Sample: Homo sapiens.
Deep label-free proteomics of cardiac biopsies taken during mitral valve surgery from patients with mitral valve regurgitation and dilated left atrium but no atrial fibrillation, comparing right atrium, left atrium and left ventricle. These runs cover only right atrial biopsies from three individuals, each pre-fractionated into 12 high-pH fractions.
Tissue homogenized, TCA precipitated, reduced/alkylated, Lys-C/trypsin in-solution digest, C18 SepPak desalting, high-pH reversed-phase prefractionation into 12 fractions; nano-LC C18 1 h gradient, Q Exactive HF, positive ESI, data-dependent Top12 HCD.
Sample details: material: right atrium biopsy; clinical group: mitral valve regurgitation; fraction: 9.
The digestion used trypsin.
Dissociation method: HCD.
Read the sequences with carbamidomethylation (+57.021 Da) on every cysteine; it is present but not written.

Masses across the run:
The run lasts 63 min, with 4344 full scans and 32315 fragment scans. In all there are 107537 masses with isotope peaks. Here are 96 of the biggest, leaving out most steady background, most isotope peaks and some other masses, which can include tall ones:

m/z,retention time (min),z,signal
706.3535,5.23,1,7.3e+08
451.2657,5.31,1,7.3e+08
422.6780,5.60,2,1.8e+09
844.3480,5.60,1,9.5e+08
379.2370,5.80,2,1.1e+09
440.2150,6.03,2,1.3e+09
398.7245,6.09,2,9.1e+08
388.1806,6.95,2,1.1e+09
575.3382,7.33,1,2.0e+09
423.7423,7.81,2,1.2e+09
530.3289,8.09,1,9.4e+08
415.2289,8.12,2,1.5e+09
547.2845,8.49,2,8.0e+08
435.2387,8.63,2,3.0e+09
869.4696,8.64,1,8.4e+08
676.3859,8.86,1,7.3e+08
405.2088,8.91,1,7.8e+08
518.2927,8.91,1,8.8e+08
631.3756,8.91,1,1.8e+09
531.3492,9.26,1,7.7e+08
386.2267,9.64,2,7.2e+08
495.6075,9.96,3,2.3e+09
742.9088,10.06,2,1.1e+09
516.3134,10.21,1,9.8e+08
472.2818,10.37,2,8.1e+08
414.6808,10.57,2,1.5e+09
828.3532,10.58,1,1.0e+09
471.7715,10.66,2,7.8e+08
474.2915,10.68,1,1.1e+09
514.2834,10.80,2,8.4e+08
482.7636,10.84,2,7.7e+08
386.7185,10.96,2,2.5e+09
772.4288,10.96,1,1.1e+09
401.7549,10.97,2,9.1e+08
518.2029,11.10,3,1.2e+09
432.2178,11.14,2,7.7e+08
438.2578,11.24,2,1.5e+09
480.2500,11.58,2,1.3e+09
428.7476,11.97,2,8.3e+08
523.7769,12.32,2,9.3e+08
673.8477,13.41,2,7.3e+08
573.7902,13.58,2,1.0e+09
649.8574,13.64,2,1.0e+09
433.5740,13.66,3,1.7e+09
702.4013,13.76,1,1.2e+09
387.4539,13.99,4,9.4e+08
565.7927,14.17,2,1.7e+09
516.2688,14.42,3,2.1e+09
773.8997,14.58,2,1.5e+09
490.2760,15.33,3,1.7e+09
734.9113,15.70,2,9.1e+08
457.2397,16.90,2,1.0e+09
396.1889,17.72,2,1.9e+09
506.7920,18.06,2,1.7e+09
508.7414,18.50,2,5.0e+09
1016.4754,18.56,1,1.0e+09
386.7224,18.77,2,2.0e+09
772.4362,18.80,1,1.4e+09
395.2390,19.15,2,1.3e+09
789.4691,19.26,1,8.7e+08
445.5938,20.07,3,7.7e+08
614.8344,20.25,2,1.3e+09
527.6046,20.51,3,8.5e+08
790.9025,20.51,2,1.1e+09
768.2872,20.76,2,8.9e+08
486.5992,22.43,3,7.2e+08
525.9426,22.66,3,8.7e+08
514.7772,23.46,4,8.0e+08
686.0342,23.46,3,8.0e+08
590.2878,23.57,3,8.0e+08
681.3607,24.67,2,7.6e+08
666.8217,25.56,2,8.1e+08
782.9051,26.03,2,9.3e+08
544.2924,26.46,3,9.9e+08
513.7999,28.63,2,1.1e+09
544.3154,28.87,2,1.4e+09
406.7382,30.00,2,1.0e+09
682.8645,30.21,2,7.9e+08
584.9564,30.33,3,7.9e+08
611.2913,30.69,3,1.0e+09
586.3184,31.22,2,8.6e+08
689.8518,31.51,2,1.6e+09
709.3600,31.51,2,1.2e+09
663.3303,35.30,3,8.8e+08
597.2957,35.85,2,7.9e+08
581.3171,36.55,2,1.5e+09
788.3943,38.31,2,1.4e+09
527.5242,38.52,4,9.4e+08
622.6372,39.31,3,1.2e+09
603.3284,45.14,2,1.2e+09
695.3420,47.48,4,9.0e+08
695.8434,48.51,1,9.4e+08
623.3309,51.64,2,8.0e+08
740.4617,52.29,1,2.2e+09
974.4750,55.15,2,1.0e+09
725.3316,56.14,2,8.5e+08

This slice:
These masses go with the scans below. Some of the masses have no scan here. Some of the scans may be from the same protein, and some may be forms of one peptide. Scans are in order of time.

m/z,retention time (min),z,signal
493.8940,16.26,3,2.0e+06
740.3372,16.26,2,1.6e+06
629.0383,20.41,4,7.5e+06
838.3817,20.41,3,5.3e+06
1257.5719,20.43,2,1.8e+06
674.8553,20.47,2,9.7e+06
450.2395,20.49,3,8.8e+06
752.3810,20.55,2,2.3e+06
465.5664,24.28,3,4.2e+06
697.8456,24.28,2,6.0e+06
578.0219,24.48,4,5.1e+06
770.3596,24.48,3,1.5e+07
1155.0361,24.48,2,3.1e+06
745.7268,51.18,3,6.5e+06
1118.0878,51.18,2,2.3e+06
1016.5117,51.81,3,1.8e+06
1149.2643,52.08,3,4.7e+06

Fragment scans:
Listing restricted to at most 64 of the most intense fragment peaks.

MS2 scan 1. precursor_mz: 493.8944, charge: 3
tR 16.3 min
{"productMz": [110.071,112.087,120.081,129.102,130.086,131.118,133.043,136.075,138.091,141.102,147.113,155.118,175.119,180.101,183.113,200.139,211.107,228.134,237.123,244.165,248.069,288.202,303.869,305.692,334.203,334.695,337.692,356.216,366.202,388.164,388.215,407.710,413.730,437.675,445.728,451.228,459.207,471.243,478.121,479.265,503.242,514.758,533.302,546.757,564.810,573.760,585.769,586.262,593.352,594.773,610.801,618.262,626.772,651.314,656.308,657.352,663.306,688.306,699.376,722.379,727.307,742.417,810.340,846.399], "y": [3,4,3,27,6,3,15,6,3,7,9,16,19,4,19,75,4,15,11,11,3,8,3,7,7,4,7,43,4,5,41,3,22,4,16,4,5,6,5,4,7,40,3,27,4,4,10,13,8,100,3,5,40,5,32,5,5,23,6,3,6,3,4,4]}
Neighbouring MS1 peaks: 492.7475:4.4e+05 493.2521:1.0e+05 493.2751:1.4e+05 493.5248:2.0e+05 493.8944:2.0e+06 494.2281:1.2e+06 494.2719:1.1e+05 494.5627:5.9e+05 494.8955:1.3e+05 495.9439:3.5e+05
Assignments: [(175.12, "y1"), (337.69, "y5^2+"), (388.22, "y6^2+"), (445.73, "y7^2+"), (503.24, "y8^2+"), (546.76, "y9^2+"), (626.77, "y10^2+"), (228.13, "b2"), (388.16, "b3"), (657.35, "y5-NH3"), (305.69, "y5-CH4SO^2+"), (356.22, "y6-CH4SO^2+"), (413.73, "y7-CH4SO^2+"), (471.24, "y8-CH4SO^2+"), (514.76, "y9-CH4SO^2+"), (594.77, "y10-CH4SO^2+"), (618.26, "y10-NH3^2+"), (211.11, "b2-NH3"), (200.14, "a2"), (478.12, "internal CSDD"), (112.09, "immonium R-NH3"), (133.04, "immonium C(cam)")]
Sequences that fit:
1) NLCSDDTPM[Oxidation]VRR, probability 99%

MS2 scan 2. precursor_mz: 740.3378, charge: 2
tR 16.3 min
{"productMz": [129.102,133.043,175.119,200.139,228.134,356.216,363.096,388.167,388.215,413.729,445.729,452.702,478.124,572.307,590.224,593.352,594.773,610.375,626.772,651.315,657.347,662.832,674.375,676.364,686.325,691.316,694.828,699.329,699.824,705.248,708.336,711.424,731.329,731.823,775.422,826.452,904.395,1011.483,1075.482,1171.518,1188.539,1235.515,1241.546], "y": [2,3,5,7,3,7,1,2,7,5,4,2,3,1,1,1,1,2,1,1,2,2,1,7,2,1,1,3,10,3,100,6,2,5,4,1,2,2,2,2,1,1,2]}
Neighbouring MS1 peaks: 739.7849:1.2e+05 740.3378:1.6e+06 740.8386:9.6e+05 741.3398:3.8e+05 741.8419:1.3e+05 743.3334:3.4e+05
Same neutral mass as scan 1, in a different charge state and at about the same time. Shared peaks include that scan's b2, b3, y1, y6^2+, y7^2+ and y10^2+.
Assignments: [(175.12, "y1"), (674.38, "y5"), (775.42, "y6"), (388.22, "y6^2+"), (445.73, "y7^2+"), (626.77, "y10^2+"), (228.13, "b2"), (388.17, "b3"), (590.22, "b5"), (705.25, "b6"), (610.38, "y5-CH4SO"), (657.35, "y5-NH3"), (711.42, "y6-CH4SO"), (356.22, "y6-CH4SO^2+"), (826.45, "y7-CH4SO"), (413.73, "y7-CH4SO^2+"), (1075.48, "y9-NH3"), (1188.54, "y10-CH4SO"), (1235.52, "y10-NH3"), (594.77, "y10-CH4SO^2+"), (200.14, "a2"), (708.34, "precursor-CH4SO^2+"), (731.33, "precursor-H2O^2+"), (731.82, "precursor-NH3^2+"), (363.10, "internal CSD"), (478.12, "internal CSDD"), (133.04, "immonium C(cam)")]
Sequences that fit:
1) NLCSDDTPM[Oxidation]VRR, probability 99%

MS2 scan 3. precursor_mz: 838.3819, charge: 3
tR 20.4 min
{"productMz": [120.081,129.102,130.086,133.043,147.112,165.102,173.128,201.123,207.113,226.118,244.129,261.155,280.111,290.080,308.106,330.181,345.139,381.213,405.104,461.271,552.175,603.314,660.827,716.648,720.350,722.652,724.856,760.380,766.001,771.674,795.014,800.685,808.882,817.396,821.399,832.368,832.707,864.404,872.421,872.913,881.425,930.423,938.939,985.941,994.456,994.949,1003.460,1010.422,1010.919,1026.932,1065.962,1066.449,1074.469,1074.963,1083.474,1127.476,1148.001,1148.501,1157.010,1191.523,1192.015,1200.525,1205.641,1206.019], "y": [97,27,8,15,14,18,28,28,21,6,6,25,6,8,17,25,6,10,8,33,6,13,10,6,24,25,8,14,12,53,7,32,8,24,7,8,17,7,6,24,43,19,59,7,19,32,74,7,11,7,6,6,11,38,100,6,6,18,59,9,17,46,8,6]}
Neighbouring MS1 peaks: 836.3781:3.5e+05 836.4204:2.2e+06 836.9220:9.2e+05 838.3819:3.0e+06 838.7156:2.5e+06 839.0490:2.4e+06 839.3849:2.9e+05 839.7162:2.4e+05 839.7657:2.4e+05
Assignments: [(147.11, "y1"), (261.16, "y2"), (461.27, "y4"), (720.35, "y7"), (603.31, "y11^2+"), (660.83, "y12^2+"), (724.86, "y13^2+"), (760.38, "y14^2+"), (817.40, "y15^2+"), (881.43, "y16^2+"), (938.94, "y17^2+"), (1003.46, "y18^2+"), (1083.47, "y19^2+"), (722.65, "y19^3+"), (1157.01, "y20^2+"), (771.67, "y20^3+"), (1200.53, "y21^2+"), (800.69, "y21^3+"), (201.12, "b2"), (1026.93, "b18^2+"), (129.10, "y1-H2O"), (130.09, "y1-NH3"), (244.13, "y2-NH3"), (808.88, "y15-NH3^2+"), (872.42, "y16-H2O^2+"), (872.91, "y16-NH3^2+"), (930.42, "y17-NH3^2+"), (994.46, "y18-H2O^2+"), (994.95, "y18-NH3^2+"), (1074.47, "y19-H2O^2+"), (1074.96, "y19-NH3^2+"), (1148.00, "y20-H2O^2+"), (1148.50, "y20-NH3^2+"), (1191.52, "y21-H2O^2+"), (1192.02, "y21-NH3^2+"), (330.18, "b3-H2O"), (173.13, "a2"), (832.71, "precursor-NH3^3+"), (280.11, "internal FC-CO"), (290.08, "internal CE"), (308.11, "internal FC"), (405.10, "internal CED"), (552.18, "internal FCED"), (120.08, "immonium F"), (133.04, "immonium C(cam)")]
Sequences that fit:
1) LSFCEDQNAQDRNSKGSDSLNK, probability 99%

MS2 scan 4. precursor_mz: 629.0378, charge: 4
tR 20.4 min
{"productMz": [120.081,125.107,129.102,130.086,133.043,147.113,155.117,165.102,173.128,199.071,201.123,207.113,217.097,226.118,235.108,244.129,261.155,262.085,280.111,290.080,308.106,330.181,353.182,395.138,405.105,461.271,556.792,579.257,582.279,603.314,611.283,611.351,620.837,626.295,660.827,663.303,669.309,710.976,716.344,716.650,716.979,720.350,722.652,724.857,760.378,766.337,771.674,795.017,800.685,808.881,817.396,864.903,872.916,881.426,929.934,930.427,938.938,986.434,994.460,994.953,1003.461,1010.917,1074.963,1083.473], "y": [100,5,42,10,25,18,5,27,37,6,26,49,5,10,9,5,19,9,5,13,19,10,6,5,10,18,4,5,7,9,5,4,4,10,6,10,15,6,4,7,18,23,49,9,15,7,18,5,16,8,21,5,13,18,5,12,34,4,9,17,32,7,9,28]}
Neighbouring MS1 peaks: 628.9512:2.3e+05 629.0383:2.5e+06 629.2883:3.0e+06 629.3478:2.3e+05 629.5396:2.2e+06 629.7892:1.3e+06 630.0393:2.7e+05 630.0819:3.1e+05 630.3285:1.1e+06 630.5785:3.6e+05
Same neutral mass as scan 3, at another charge and at about the same time. Recurring here: scan 3's y15^2+, y16^2+, y17^2+, y18^2+, y19^2+, y19^3+, y20^3+ and y21^3+.
Assignments: [(147.11, "y1"), (261.16, "y2"), (461.27, "y4"), (720.35, "y7"), (603.31, "y11^2+"), (660.83, "y12^2+"), (724.86, "y13^2+"), (760.38, "y14^2+"), (817.40, "y15^2+"), (881.43, "y16^2+"), (938.94, "y17^2+"), (626.30, "y17^3+"), (1003.46, "y18^2+"), (669.31, "y18^3+"), (1083.47, "y19^2+"), (722.65, "y19^3+"), (771.67, "y20^3+"), (800.69, "y21^3+"), (201.12, "b2"), (129.10, "y1-H2O"), (130.09, "y1-NH3"), (244.13, "y2-NH3"), (716.34, "y13-NH3^2+"), (808.88, "y15-NH3^2+"), (872.92, "y16-NH3^2+"), (929.93, "y17-H2O^2+"), (930.43, "y17-NH3^2+"), (994.46, "y18-H2O^2+"), (994.95, "y18-NH3^2+"), (1074.96, "y19-NH3^2+"), (330.18, "b3-H2O"), (173.13, "a2"), (207.11, "internal SF-CO"), (217.10, "internal SF-H2O"), (235.11, "internal SF"), (262.09, "internal CE-CO"), (280.11, "internal FC-CO"), (290.08, "internal CE"), (308.11, "internal FC"), (395.14, "internal SFC"), (405.11, "internal CED"), (120.08, "immonium F"), (133.04, "immonium C(cam)")]
Sequences that fit:
1) LSFCEDQNAQDRNSKGSDSLNK, probability 99%

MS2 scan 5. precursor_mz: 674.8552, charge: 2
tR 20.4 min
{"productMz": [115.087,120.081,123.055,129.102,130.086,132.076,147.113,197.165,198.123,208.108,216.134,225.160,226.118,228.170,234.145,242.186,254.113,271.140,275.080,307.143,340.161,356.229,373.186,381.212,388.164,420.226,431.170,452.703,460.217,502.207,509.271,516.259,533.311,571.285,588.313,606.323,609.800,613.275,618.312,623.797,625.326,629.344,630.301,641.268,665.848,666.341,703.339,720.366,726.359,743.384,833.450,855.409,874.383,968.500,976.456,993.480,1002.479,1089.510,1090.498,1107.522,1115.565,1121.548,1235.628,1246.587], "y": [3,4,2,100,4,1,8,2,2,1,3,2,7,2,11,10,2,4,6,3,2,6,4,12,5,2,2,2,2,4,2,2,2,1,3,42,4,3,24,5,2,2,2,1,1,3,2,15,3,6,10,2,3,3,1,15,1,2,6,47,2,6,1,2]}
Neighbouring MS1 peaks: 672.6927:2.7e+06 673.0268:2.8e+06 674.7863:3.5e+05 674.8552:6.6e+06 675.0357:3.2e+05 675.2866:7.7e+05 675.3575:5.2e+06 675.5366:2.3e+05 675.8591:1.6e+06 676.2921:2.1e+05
Assignments: [(147.11, "y1"), (234.15, "y2"), (381.21, "y3"), (509.27, "y4"), (606.32, "y5"), (720.37, "y6"), (833.45, "y7"), (993.48, "y8"), (1107.52, "y9"), (1235.63, "y10"), (618.31, "y10^2+"), (242.19, "b2"), (356.23, "b3"), (516.26, "b4"), (629.34, "b5"), (743.38, "b6"), (968.50, "b8"), (1115.57, "b9"), (129.10, "y1-H2O"), (130.09, "y1-NH3"), (216.13, "y2-H2O"), (588.31, "y5-H2O"), (703.34, "y6-NH3"), (976.46, "y8-NH3"), (1089.51, "y9-H2O"), (1090.50, "y9-NH3"), (609.80, "y10-NH3^2+"), (225.16, "b2-NH3"), (726.36, "b6-NH3"), (665.85, "precursor-H2O^2+"), (666.34, "precursor-NH3^2+"), (198.12, "internal PQ-CO"), (226.12, "internal PQ"), (275.08, "internal NC"), (340.16, "internal NPQ"), (373.19, "internal PQF"), (388.16, "internal NCL"), (460.22, "internal PQFS"), (502.21, "internal NCLN"), (120.08, "immonium F")]
Sequences that fit:
1) IKNCLNPQFSK, probability 99%

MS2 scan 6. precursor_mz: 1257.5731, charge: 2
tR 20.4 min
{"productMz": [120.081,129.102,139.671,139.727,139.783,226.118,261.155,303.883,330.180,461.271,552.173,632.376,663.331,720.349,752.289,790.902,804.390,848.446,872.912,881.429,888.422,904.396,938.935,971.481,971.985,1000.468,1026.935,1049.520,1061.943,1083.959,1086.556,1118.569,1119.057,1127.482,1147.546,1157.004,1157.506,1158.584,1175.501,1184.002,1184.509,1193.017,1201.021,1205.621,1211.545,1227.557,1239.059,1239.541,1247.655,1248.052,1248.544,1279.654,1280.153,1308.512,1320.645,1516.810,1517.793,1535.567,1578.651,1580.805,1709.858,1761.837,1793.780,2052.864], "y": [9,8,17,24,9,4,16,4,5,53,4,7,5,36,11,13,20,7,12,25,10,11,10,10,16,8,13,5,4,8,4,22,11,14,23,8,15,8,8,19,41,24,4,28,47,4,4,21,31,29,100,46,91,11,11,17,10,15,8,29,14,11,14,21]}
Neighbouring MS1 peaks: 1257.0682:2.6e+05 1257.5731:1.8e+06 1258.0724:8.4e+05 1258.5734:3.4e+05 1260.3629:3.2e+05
Assignments: [(261.16, "y2"), (461.27, "y4"), (663.33, "y6"), (720.35, "y7"), (848.45, "y8"), (1049.52, "y10"), (1205.62, "y11"), (1320.65, "y12"), (1761.84, "y16"), (881.43, "y16^2+"), (938.94, "y17^2+"), (1157.00, "y20^2+"), (752.29, "b6"), (1308.51, "b11"), (1578.65, "b13"), (1793.78, "b15"), (2052.86, "b18"), (1026.94, "b18^2+"), (1184.00, "b21^2+"), (129.10, "y1-H2O"), (872.91, "y16-NH3^2+"), (330.18, "b3-H2O"), (1061.94, "b19-NH3^2+"), (1248.05, "precursor-H2O^2+"), (1248.54, "precursor-NH3^2+"), (552.17, "internal FCED"), (120.08, "immonium F"), (1157.51, "y20^2+ 13C"), (1184.51, "b21^2+ 13C")]
Sequences that fit:
1) LSFCEDQNAQDRNSKGSDSLNK with an M+1 precursor, probability 99%

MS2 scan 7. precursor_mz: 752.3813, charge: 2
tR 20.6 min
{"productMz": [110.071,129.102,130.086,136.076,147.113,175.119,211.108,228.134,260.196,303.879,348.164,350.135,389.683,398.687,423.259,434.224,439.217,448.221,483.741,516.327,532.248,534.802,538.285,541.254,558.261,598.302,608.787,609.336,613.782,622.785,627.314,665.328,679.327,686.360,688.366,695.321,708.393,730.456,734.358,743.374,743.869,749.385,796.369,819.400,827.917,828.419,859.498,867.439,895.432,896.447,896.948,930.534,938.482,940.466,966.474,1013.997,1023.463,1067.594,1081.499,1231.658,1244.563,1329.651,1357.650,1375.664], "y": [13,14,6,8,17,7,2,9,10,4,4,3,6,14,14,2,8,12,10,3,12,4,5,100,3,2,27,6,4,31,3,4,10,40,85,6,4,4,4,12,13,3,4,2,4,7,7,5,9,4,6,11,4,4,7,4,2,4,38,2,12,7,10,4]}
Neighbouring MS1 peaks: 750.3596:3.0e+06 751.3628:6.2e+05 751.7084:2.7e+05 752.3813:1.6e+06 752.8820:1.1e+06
Assignments: [(147.11, "y1"), (260.20, "y2"), (423.26, "y3"), (538.29, "y4"), (708.39, "y6"), (558.26, "b6"), (695.32, "b7"), (348.16, "b7^2+"), (796.37, "b8"), (398.69, "b8^2+"), (895.43, "b9"), (448.22, "b9^2+"), (966.47, "b10"), (483.74, "b10^2+"), (1081.50, "b11"), (541.25, "b11^2+"), (1244.56, "b12"), (622.79, "b12^2+"), (1357.65, "b13"), (679.33, "b13^2+"), (129.10, "y1-H2O"), (130.09, "y1-NH3"), (1329.65, "y13-H2O"), (665.33, "y13-H2O^2+"), (389.68, "b8-H2O^2+"), (439.22, "b9-H2O^2+"), (532.25, "b11-H2O^2+"), (613.78, "b12-H2O^2+"), (867.44, "a9"), (938.48, "a10"), (743.37, "precursor-H2O^2+"), (743.87, "precursor-NH3^2+"), (350.14, "internal ADY"), (110.07, "immonium H"), (136.08, "immonium Y")]
Sequences that fit:
1) RAGESGHTVADYLK, probability 99%

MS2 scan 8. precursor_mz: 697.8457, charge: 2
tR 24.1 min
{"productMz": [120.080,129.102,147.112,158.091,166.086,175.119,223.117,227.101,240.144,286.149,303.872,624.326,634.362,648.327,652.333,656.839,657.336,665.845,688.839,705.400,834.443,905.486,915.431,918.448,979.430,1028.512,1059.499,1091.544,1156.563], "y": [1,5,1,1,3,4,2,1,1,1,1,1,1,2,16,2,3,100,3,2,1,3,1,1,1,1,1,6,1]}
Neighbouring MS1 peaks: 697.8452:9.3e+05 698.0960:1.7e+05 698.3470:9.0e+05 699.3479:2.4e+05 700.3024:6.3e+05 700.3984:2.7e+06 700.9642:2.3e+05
Assignments: [(175.12, "y1"), (634.36, "y6"), (705.40, "y7"), (834.44, "y8"), (905.49, "y9"), (1091.54, "y11"), (624.33, "y12^2+"), (979.43, "b9"), (158.09, "y1-NH3"), (286.15, "y3-NH3"), (240.14, "b2-CH4SO"), (915.43, "b9-CH4SO"), (1028.51, "b10-CH4SO"), (1156.56, "b12-CH4SO"), (665.85, "precursor-CH4SO^2+"), (688.84, "precursor-H2O^2+"), (120.08, "immonium F")]
Sequences that fit:
1) M[Oxidation]RGEAEAFAIGAR, probability 99%

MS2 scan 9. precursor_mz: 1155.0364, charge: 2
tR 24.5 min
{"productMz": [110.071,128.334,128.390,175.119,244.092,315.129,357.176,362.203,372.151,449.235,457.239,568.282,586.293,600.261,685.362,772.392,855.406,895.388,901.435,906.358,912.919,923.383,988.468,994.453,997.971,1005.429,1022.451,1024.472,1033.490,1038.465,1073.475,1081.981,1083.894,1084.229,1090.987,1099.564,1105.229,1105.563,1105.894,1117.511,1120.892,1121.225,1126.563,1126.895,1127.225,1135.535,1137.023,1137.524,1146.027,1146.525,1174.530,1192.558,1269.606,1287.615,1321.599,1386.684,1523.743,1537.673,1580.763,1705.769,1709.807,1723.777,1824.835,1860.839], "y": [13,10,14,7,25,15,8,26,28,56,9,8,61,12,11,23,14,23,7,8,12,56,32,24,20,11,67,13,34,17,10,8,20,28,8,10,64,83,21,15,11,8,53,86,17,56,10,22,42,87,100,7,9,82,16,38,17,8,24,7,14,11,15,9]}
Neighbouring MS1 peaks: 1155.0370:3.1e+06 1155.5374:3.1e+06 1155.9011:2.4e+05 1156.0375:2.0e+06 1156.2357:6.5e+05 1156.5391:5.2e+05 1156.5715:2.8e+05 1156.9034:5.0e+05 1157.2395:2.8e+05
Assignments: [(362.20, "y4"), (449.24, "y5"), (586.29, "y6"), (685.36, "y7"), (772.39, "y8"), (901.44, "y9"), (988.47, "y10"), (1117.51, "y11"), (1174.53, "y12"), (1287.62, "y13"), (1386.68, "y14"), (1523.74, "y15"), (1580.76, "y16"), (1709.81, "y17"), (855.41, "y17^2+"), (1824.84, "y18"), (912.92, "y18^2+"), (997.97, "y20^2+"), (1033.49, "y21^2+"), (244.09, "b2"), (315.13, "b3"), (372.15, "b4"), (600.26, "b6"), (923.38, "b9"), (1022.45, "b10"), (1135.54, "b11"), (1192.56, "b12"), (1321.60, "b13"), (1537.67, "b15"), (1723.78, "b17"), (1860.84, "b18"), (1038.47, "b21^2+"), (1081.98, "b22^2+"), (1269.61, "y13-H2O"), (906.36, "b9-NH3"), (1005.43, "b10-NH3"), (1705.77, "b17-H2O"), (1073.48, "b22-NH3^2+"), (895.39, "a9"), (994.45, "a10"), (1146.03, "precursor-H2O^2+"), (1146.53, "precursor-NH3^2+"), (357.18, "internal AGID"), (110.07, "immonium H")]
Sequences that fit:
1) NEAGIDEGHVIGESESVHSGASK, probability 99%

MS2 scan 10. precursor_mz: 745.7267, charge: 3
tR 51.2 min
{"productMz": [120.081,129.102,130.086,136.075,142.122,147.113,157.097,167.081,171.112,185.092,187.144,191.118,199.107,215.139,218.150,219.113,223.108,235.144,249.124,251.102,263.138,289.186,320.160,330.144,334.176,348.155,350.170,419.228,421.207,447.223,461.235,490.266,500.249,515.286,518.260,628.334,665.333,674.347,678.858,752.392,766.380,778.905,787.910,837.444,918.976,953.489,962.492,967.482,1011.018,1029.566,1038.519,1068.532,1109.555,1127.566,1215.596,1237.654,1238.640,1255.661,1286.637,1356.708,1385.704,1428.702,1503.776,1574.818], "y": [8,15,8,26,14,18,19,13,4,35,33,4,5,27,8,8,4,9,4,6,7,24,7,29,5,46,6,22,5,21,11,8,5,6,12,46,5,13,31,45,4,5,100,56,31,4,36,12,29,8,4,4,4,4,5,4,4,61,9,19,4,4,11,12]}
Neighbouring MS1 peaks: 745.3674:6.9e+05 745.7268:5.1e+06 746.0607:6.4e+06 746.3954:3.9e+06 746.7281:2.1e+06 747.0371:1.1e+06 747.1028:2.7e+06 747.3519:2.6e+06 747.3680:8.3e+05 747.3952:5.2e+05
Assignments: [(147.11, "y1"), (218.15, "y2"), (289.19, "y3"), (461.24, "y5"), (1029.57, "y10"), (515.29, "y10^2+"), (1255.66, "y12"), (628.33, "y12^2+"), (1356.71, "y13"), (678.86, "y13^2+"), (1503.78, "y14"), (752.39, "y14^2+"), (1574.82, "y15"), (787.91, "y15^2+"), (837.44, "y16^2+"), (918.98, "y17^2+"), (962.49, "y18^2+"), (1011.02, "y19^2+"), (674.35, "y19^3+"), (215.14, "b2"), (129.10, "y1-H2O"), (130.09, "y1-NH3"), (1237.65, "y12-H2O"), (1238.64, "y12-NH3"), (778.91, "y15-H2O^2+"), (953.49, "y18-H2O^2+"), (766.38, "b14-NH3^2+"), (187.14, "a2"), (157.10, "internal PS-CO"), (167.08, "internal PS-H2O"), (171.11, "internal VA"), (185.09, "internal PS"), (191.12, "internal AF-CO"), (199.11, "internal TP"), (219.11, "internal AF"), (223.11, "internal SY-CO"), (235.14, "internal YV-CO"), (249.12, "internal FT"), (251.10, "internal SY"), (263.14, "internal YV"), (320.16, "internal AFT"), (330.14, "internal PSY-H2O"), (334.18, "internal YVA"), (348.16, "internal PSY"), (350.17, "internal SYV"), (419.23, "internal VAFT"), (421.21, "internal SYVA"), (447.22, "internal PSYV"), (518.26, "internal PSYVA"), (665.33, "internal PSYVAF"), (120.08, "immonium F"), (136.08, "immonium Y")]
Sequences that fit:
1) ITPSYVAFTPEGERLIGDAAK, probability 99%

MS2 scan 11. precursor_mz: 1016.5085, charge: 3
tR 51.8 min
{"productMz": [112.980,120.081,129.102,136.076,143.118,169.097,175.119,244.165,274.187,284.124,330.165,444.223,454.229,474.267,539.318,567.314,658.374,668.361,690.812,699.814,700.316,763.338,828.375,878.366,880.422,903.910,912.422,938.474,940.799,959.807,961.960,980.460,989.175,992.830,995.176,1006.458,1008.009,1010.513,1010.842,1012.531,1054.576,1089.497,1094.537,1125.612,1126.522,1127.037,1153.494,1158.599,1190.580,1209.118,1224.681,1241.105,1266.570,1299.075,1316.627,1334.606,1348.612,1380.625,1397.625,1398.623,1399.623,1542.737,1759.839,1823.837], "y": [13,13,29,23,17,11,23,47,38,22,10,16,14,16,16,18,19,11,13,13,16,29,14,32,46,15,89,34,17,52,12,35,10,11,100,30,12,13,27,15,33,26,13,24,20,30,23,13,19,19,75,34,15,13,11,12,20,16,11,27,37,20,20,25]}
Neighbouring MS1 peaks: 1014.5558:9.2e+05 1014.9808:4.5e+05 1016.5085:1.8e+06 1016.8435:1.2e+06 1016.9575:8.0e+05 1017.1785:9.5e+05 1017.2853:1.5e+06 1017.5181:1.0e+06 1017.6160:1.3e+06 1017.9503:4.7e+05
Assignments: [(175.12, "y1"), (274.19, "y2"), (474.27, "y4"), (763.34, "y6"), (878.37, "y7"), (1006.46, "y8"), (1153.49, "y9"), (1266.57, "y10"), (1380.63, "y11"), (690.81, "y11^2+"), (828.38, "y13^2+"), (1823.84, "y15"), (912.42, "y15^2+"), (961.96, "y16^2+"), (1126.52, "y19^2+"), (1190.58, "y20^2+"), (1241.11, "y21^2+"), (940.80, "y24^3+"), (959.81, "y25^3+"), (992.83, "y26^3+"), (454.23, "b5"), (567.31, "b6"), (668.36, "b7"), (1012.53, "b10"), (1125.61, "b11"), (1224.68, "b12"), (1089.50, "y9-CH4SO"), (1316.63, "y11-CH4SO"), (1759.84, "y15-CH4SO"), (880.42, "y15-CH4SO^2+"), (903.91, "y15-NH3^2+"), (1094.54, "y19-CH4SO^2+"), (143.12, "a2"), (539.32, "a6"), (995.18, "precursor-CH4SO^3+"), (1010.51, "precursor-H2O^3+"), (1010.84, "precursor-NH3^3+"), (169.10, "internal PA"), (284.12, "internal GPE"), (330.17, "internal TDL"), (444.22, "internal PAFQ"), (120.08, "immonium F")]
Sequences that fit:
1) AVGPEITKTDLVPAFQNLM[Oxidation]KDCEAEVR, probability 99%

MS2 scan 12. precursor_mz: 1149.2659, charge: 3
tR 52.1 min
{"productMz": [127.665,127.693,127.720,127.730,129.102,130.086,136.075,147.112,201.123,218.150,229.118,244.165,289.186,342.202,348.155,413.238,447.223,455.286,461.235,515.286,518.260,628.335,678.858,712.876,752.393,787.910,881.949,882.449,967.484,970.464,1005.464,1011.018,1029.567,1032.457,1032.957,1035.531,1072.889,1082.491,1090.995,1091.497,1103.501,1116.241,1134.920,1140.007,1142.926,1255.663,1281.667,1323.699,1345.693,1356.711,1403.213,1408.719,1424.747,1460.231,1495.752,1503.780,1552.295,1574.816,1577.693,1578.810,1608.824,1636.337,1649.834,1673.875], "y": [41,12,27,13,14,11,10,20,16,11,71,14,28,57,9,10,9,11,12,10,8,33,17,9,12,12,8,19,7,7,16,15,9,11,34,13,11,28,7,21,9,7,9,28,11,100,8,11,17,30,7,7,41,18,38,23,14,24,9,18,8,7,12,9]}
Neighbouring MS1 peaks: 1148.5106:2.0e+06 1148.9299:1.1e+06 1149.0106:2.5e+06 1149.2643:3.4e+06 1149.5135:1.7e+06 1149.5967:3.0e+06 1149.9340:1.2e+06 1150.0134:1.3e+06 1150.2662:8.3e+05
Assignments: [(147.11, "y1"), (218.15, "y2"), (289.19, "y3"), (461.24, "y5"), (1029.57, "y10"), (515.29, "y10^2+"), (1255.66, "y12"), (628.34, "y12^2+"), (1356.71, "y13"), (678.86, "y13^2+"), (1503.78, "y14"), (752.39, "y14^2+"), (1574.82, "y15"), (787.91, "y15^2+"), (1673.88, "y16"), (1011.02, "y19^2+"), (1281.67, "y24^2+"), (1345.69, "y25^2+"), (1403.21, "y26^2+"), (1460.23, "y27^2+"), (1495.75, "y28^2+"), (1552.30, "y29^2+"), (1072.89, "y30^3+"), (229.12, "b2"), (342.20, "b3"), (455.29, "b4"), (1323.70, "b12"), (1424.75, "b13"), (712.88, "b13^2+"), (1608.82, "b15"), (1578.81, "b29^2+"), (1649.83, "b31^2+"), (129.10, "y1-H2O"), (130.09, "y1-NH3"), (201.12, "a2"), (1142.93, "precursor-H2O^3+"), (348.16, "internal PSY"), (447.22, "internal PSYV"), (518.26, "internal PSYVA"), (136.08, "immonium Y")]
Sequences that fit:
1) VEIIANDQGNRITPSYVAFTPEGERLIGDAAK with an M+1 precursor, probability 99%

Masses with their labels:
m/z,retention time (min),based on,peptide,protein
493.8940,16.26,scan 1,NLCSDDTPM[Oxidation]VRR,PPP2R1A
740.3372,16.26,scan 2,NLCSDDTPM[Oxidation]VRR,PPP2R1A
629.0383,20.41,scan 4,LSFCEDQNAQDRNSKGSDSLNK,MAP4
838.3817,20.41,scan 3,LSFCEDQNAQDRNSKGSDSLNK,MAP4
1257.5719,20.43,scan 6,LSFCEDQNAQDRNSKGSDSLNK with an M+1 precursor,MAP4
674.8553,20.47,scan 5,IKNCLNPQFSK,CPNE3
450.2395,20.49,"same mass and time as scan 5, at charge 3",IKNCLNPQFSK,CPNE3
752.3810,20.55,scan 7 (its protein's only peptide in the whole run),RAGESGHTVADYLK,DYRK1A (rests on one peptide)
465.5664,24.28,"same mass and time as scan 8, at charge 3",M[Oxidation]RGEAEAFAIGAR,FLOT1
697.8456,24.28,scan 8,M[Oxidation]RGEAEAFAIGAR,FLOT1
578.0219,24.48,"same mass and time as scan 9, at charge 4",NEAGIDEGHVIGESESVHSGASK,MAP4
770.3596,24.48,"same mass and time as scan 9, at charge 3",NEAGIDEGHVIGESESVHSGASK,MAP4
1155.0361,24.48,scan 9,NEAGIDEGHVIGESESVHSGASK,MAP4
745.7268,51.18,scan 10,ITPSYVAFTPEGERLIGDAAK,HSPA5
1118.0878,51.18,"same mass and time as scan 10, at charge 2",ITPSYVAFTPEGERLIGDAAK,HSPA5
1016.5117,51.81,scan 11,AVGPEITKTDLVPAFQNLM[Oxidation]KDCEAEVR,PPP2R1A
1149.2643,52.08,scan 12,VEIIANDQGNRITPSYVAFTPEGERLIGDAAK with an M+1 precursor,HSPA5

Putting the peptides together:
- Scans 1, 2 and 11: 2 peptides of Serine/threonine-protein phosphatase 2A 65 kDa regulatory subunit A alpha isoform (PPP2R1A, P30153). These scans cover residues 172-183 and 273-299 of its 589 residues.
- Scans 3, 4, 6 and 9: 2 peptides of Isoform 4 of Microtubule-associated protein 4 (MAP4, P27816-4). These scans cover residues 146-168 and 240-261 of its 872 residues.
- Scans 10 and 12: 2 peptides of Endoplasmic reticulum chaperone BiP (HSPA5, P11021). These scans cover residues 50-81 of its 654 residues.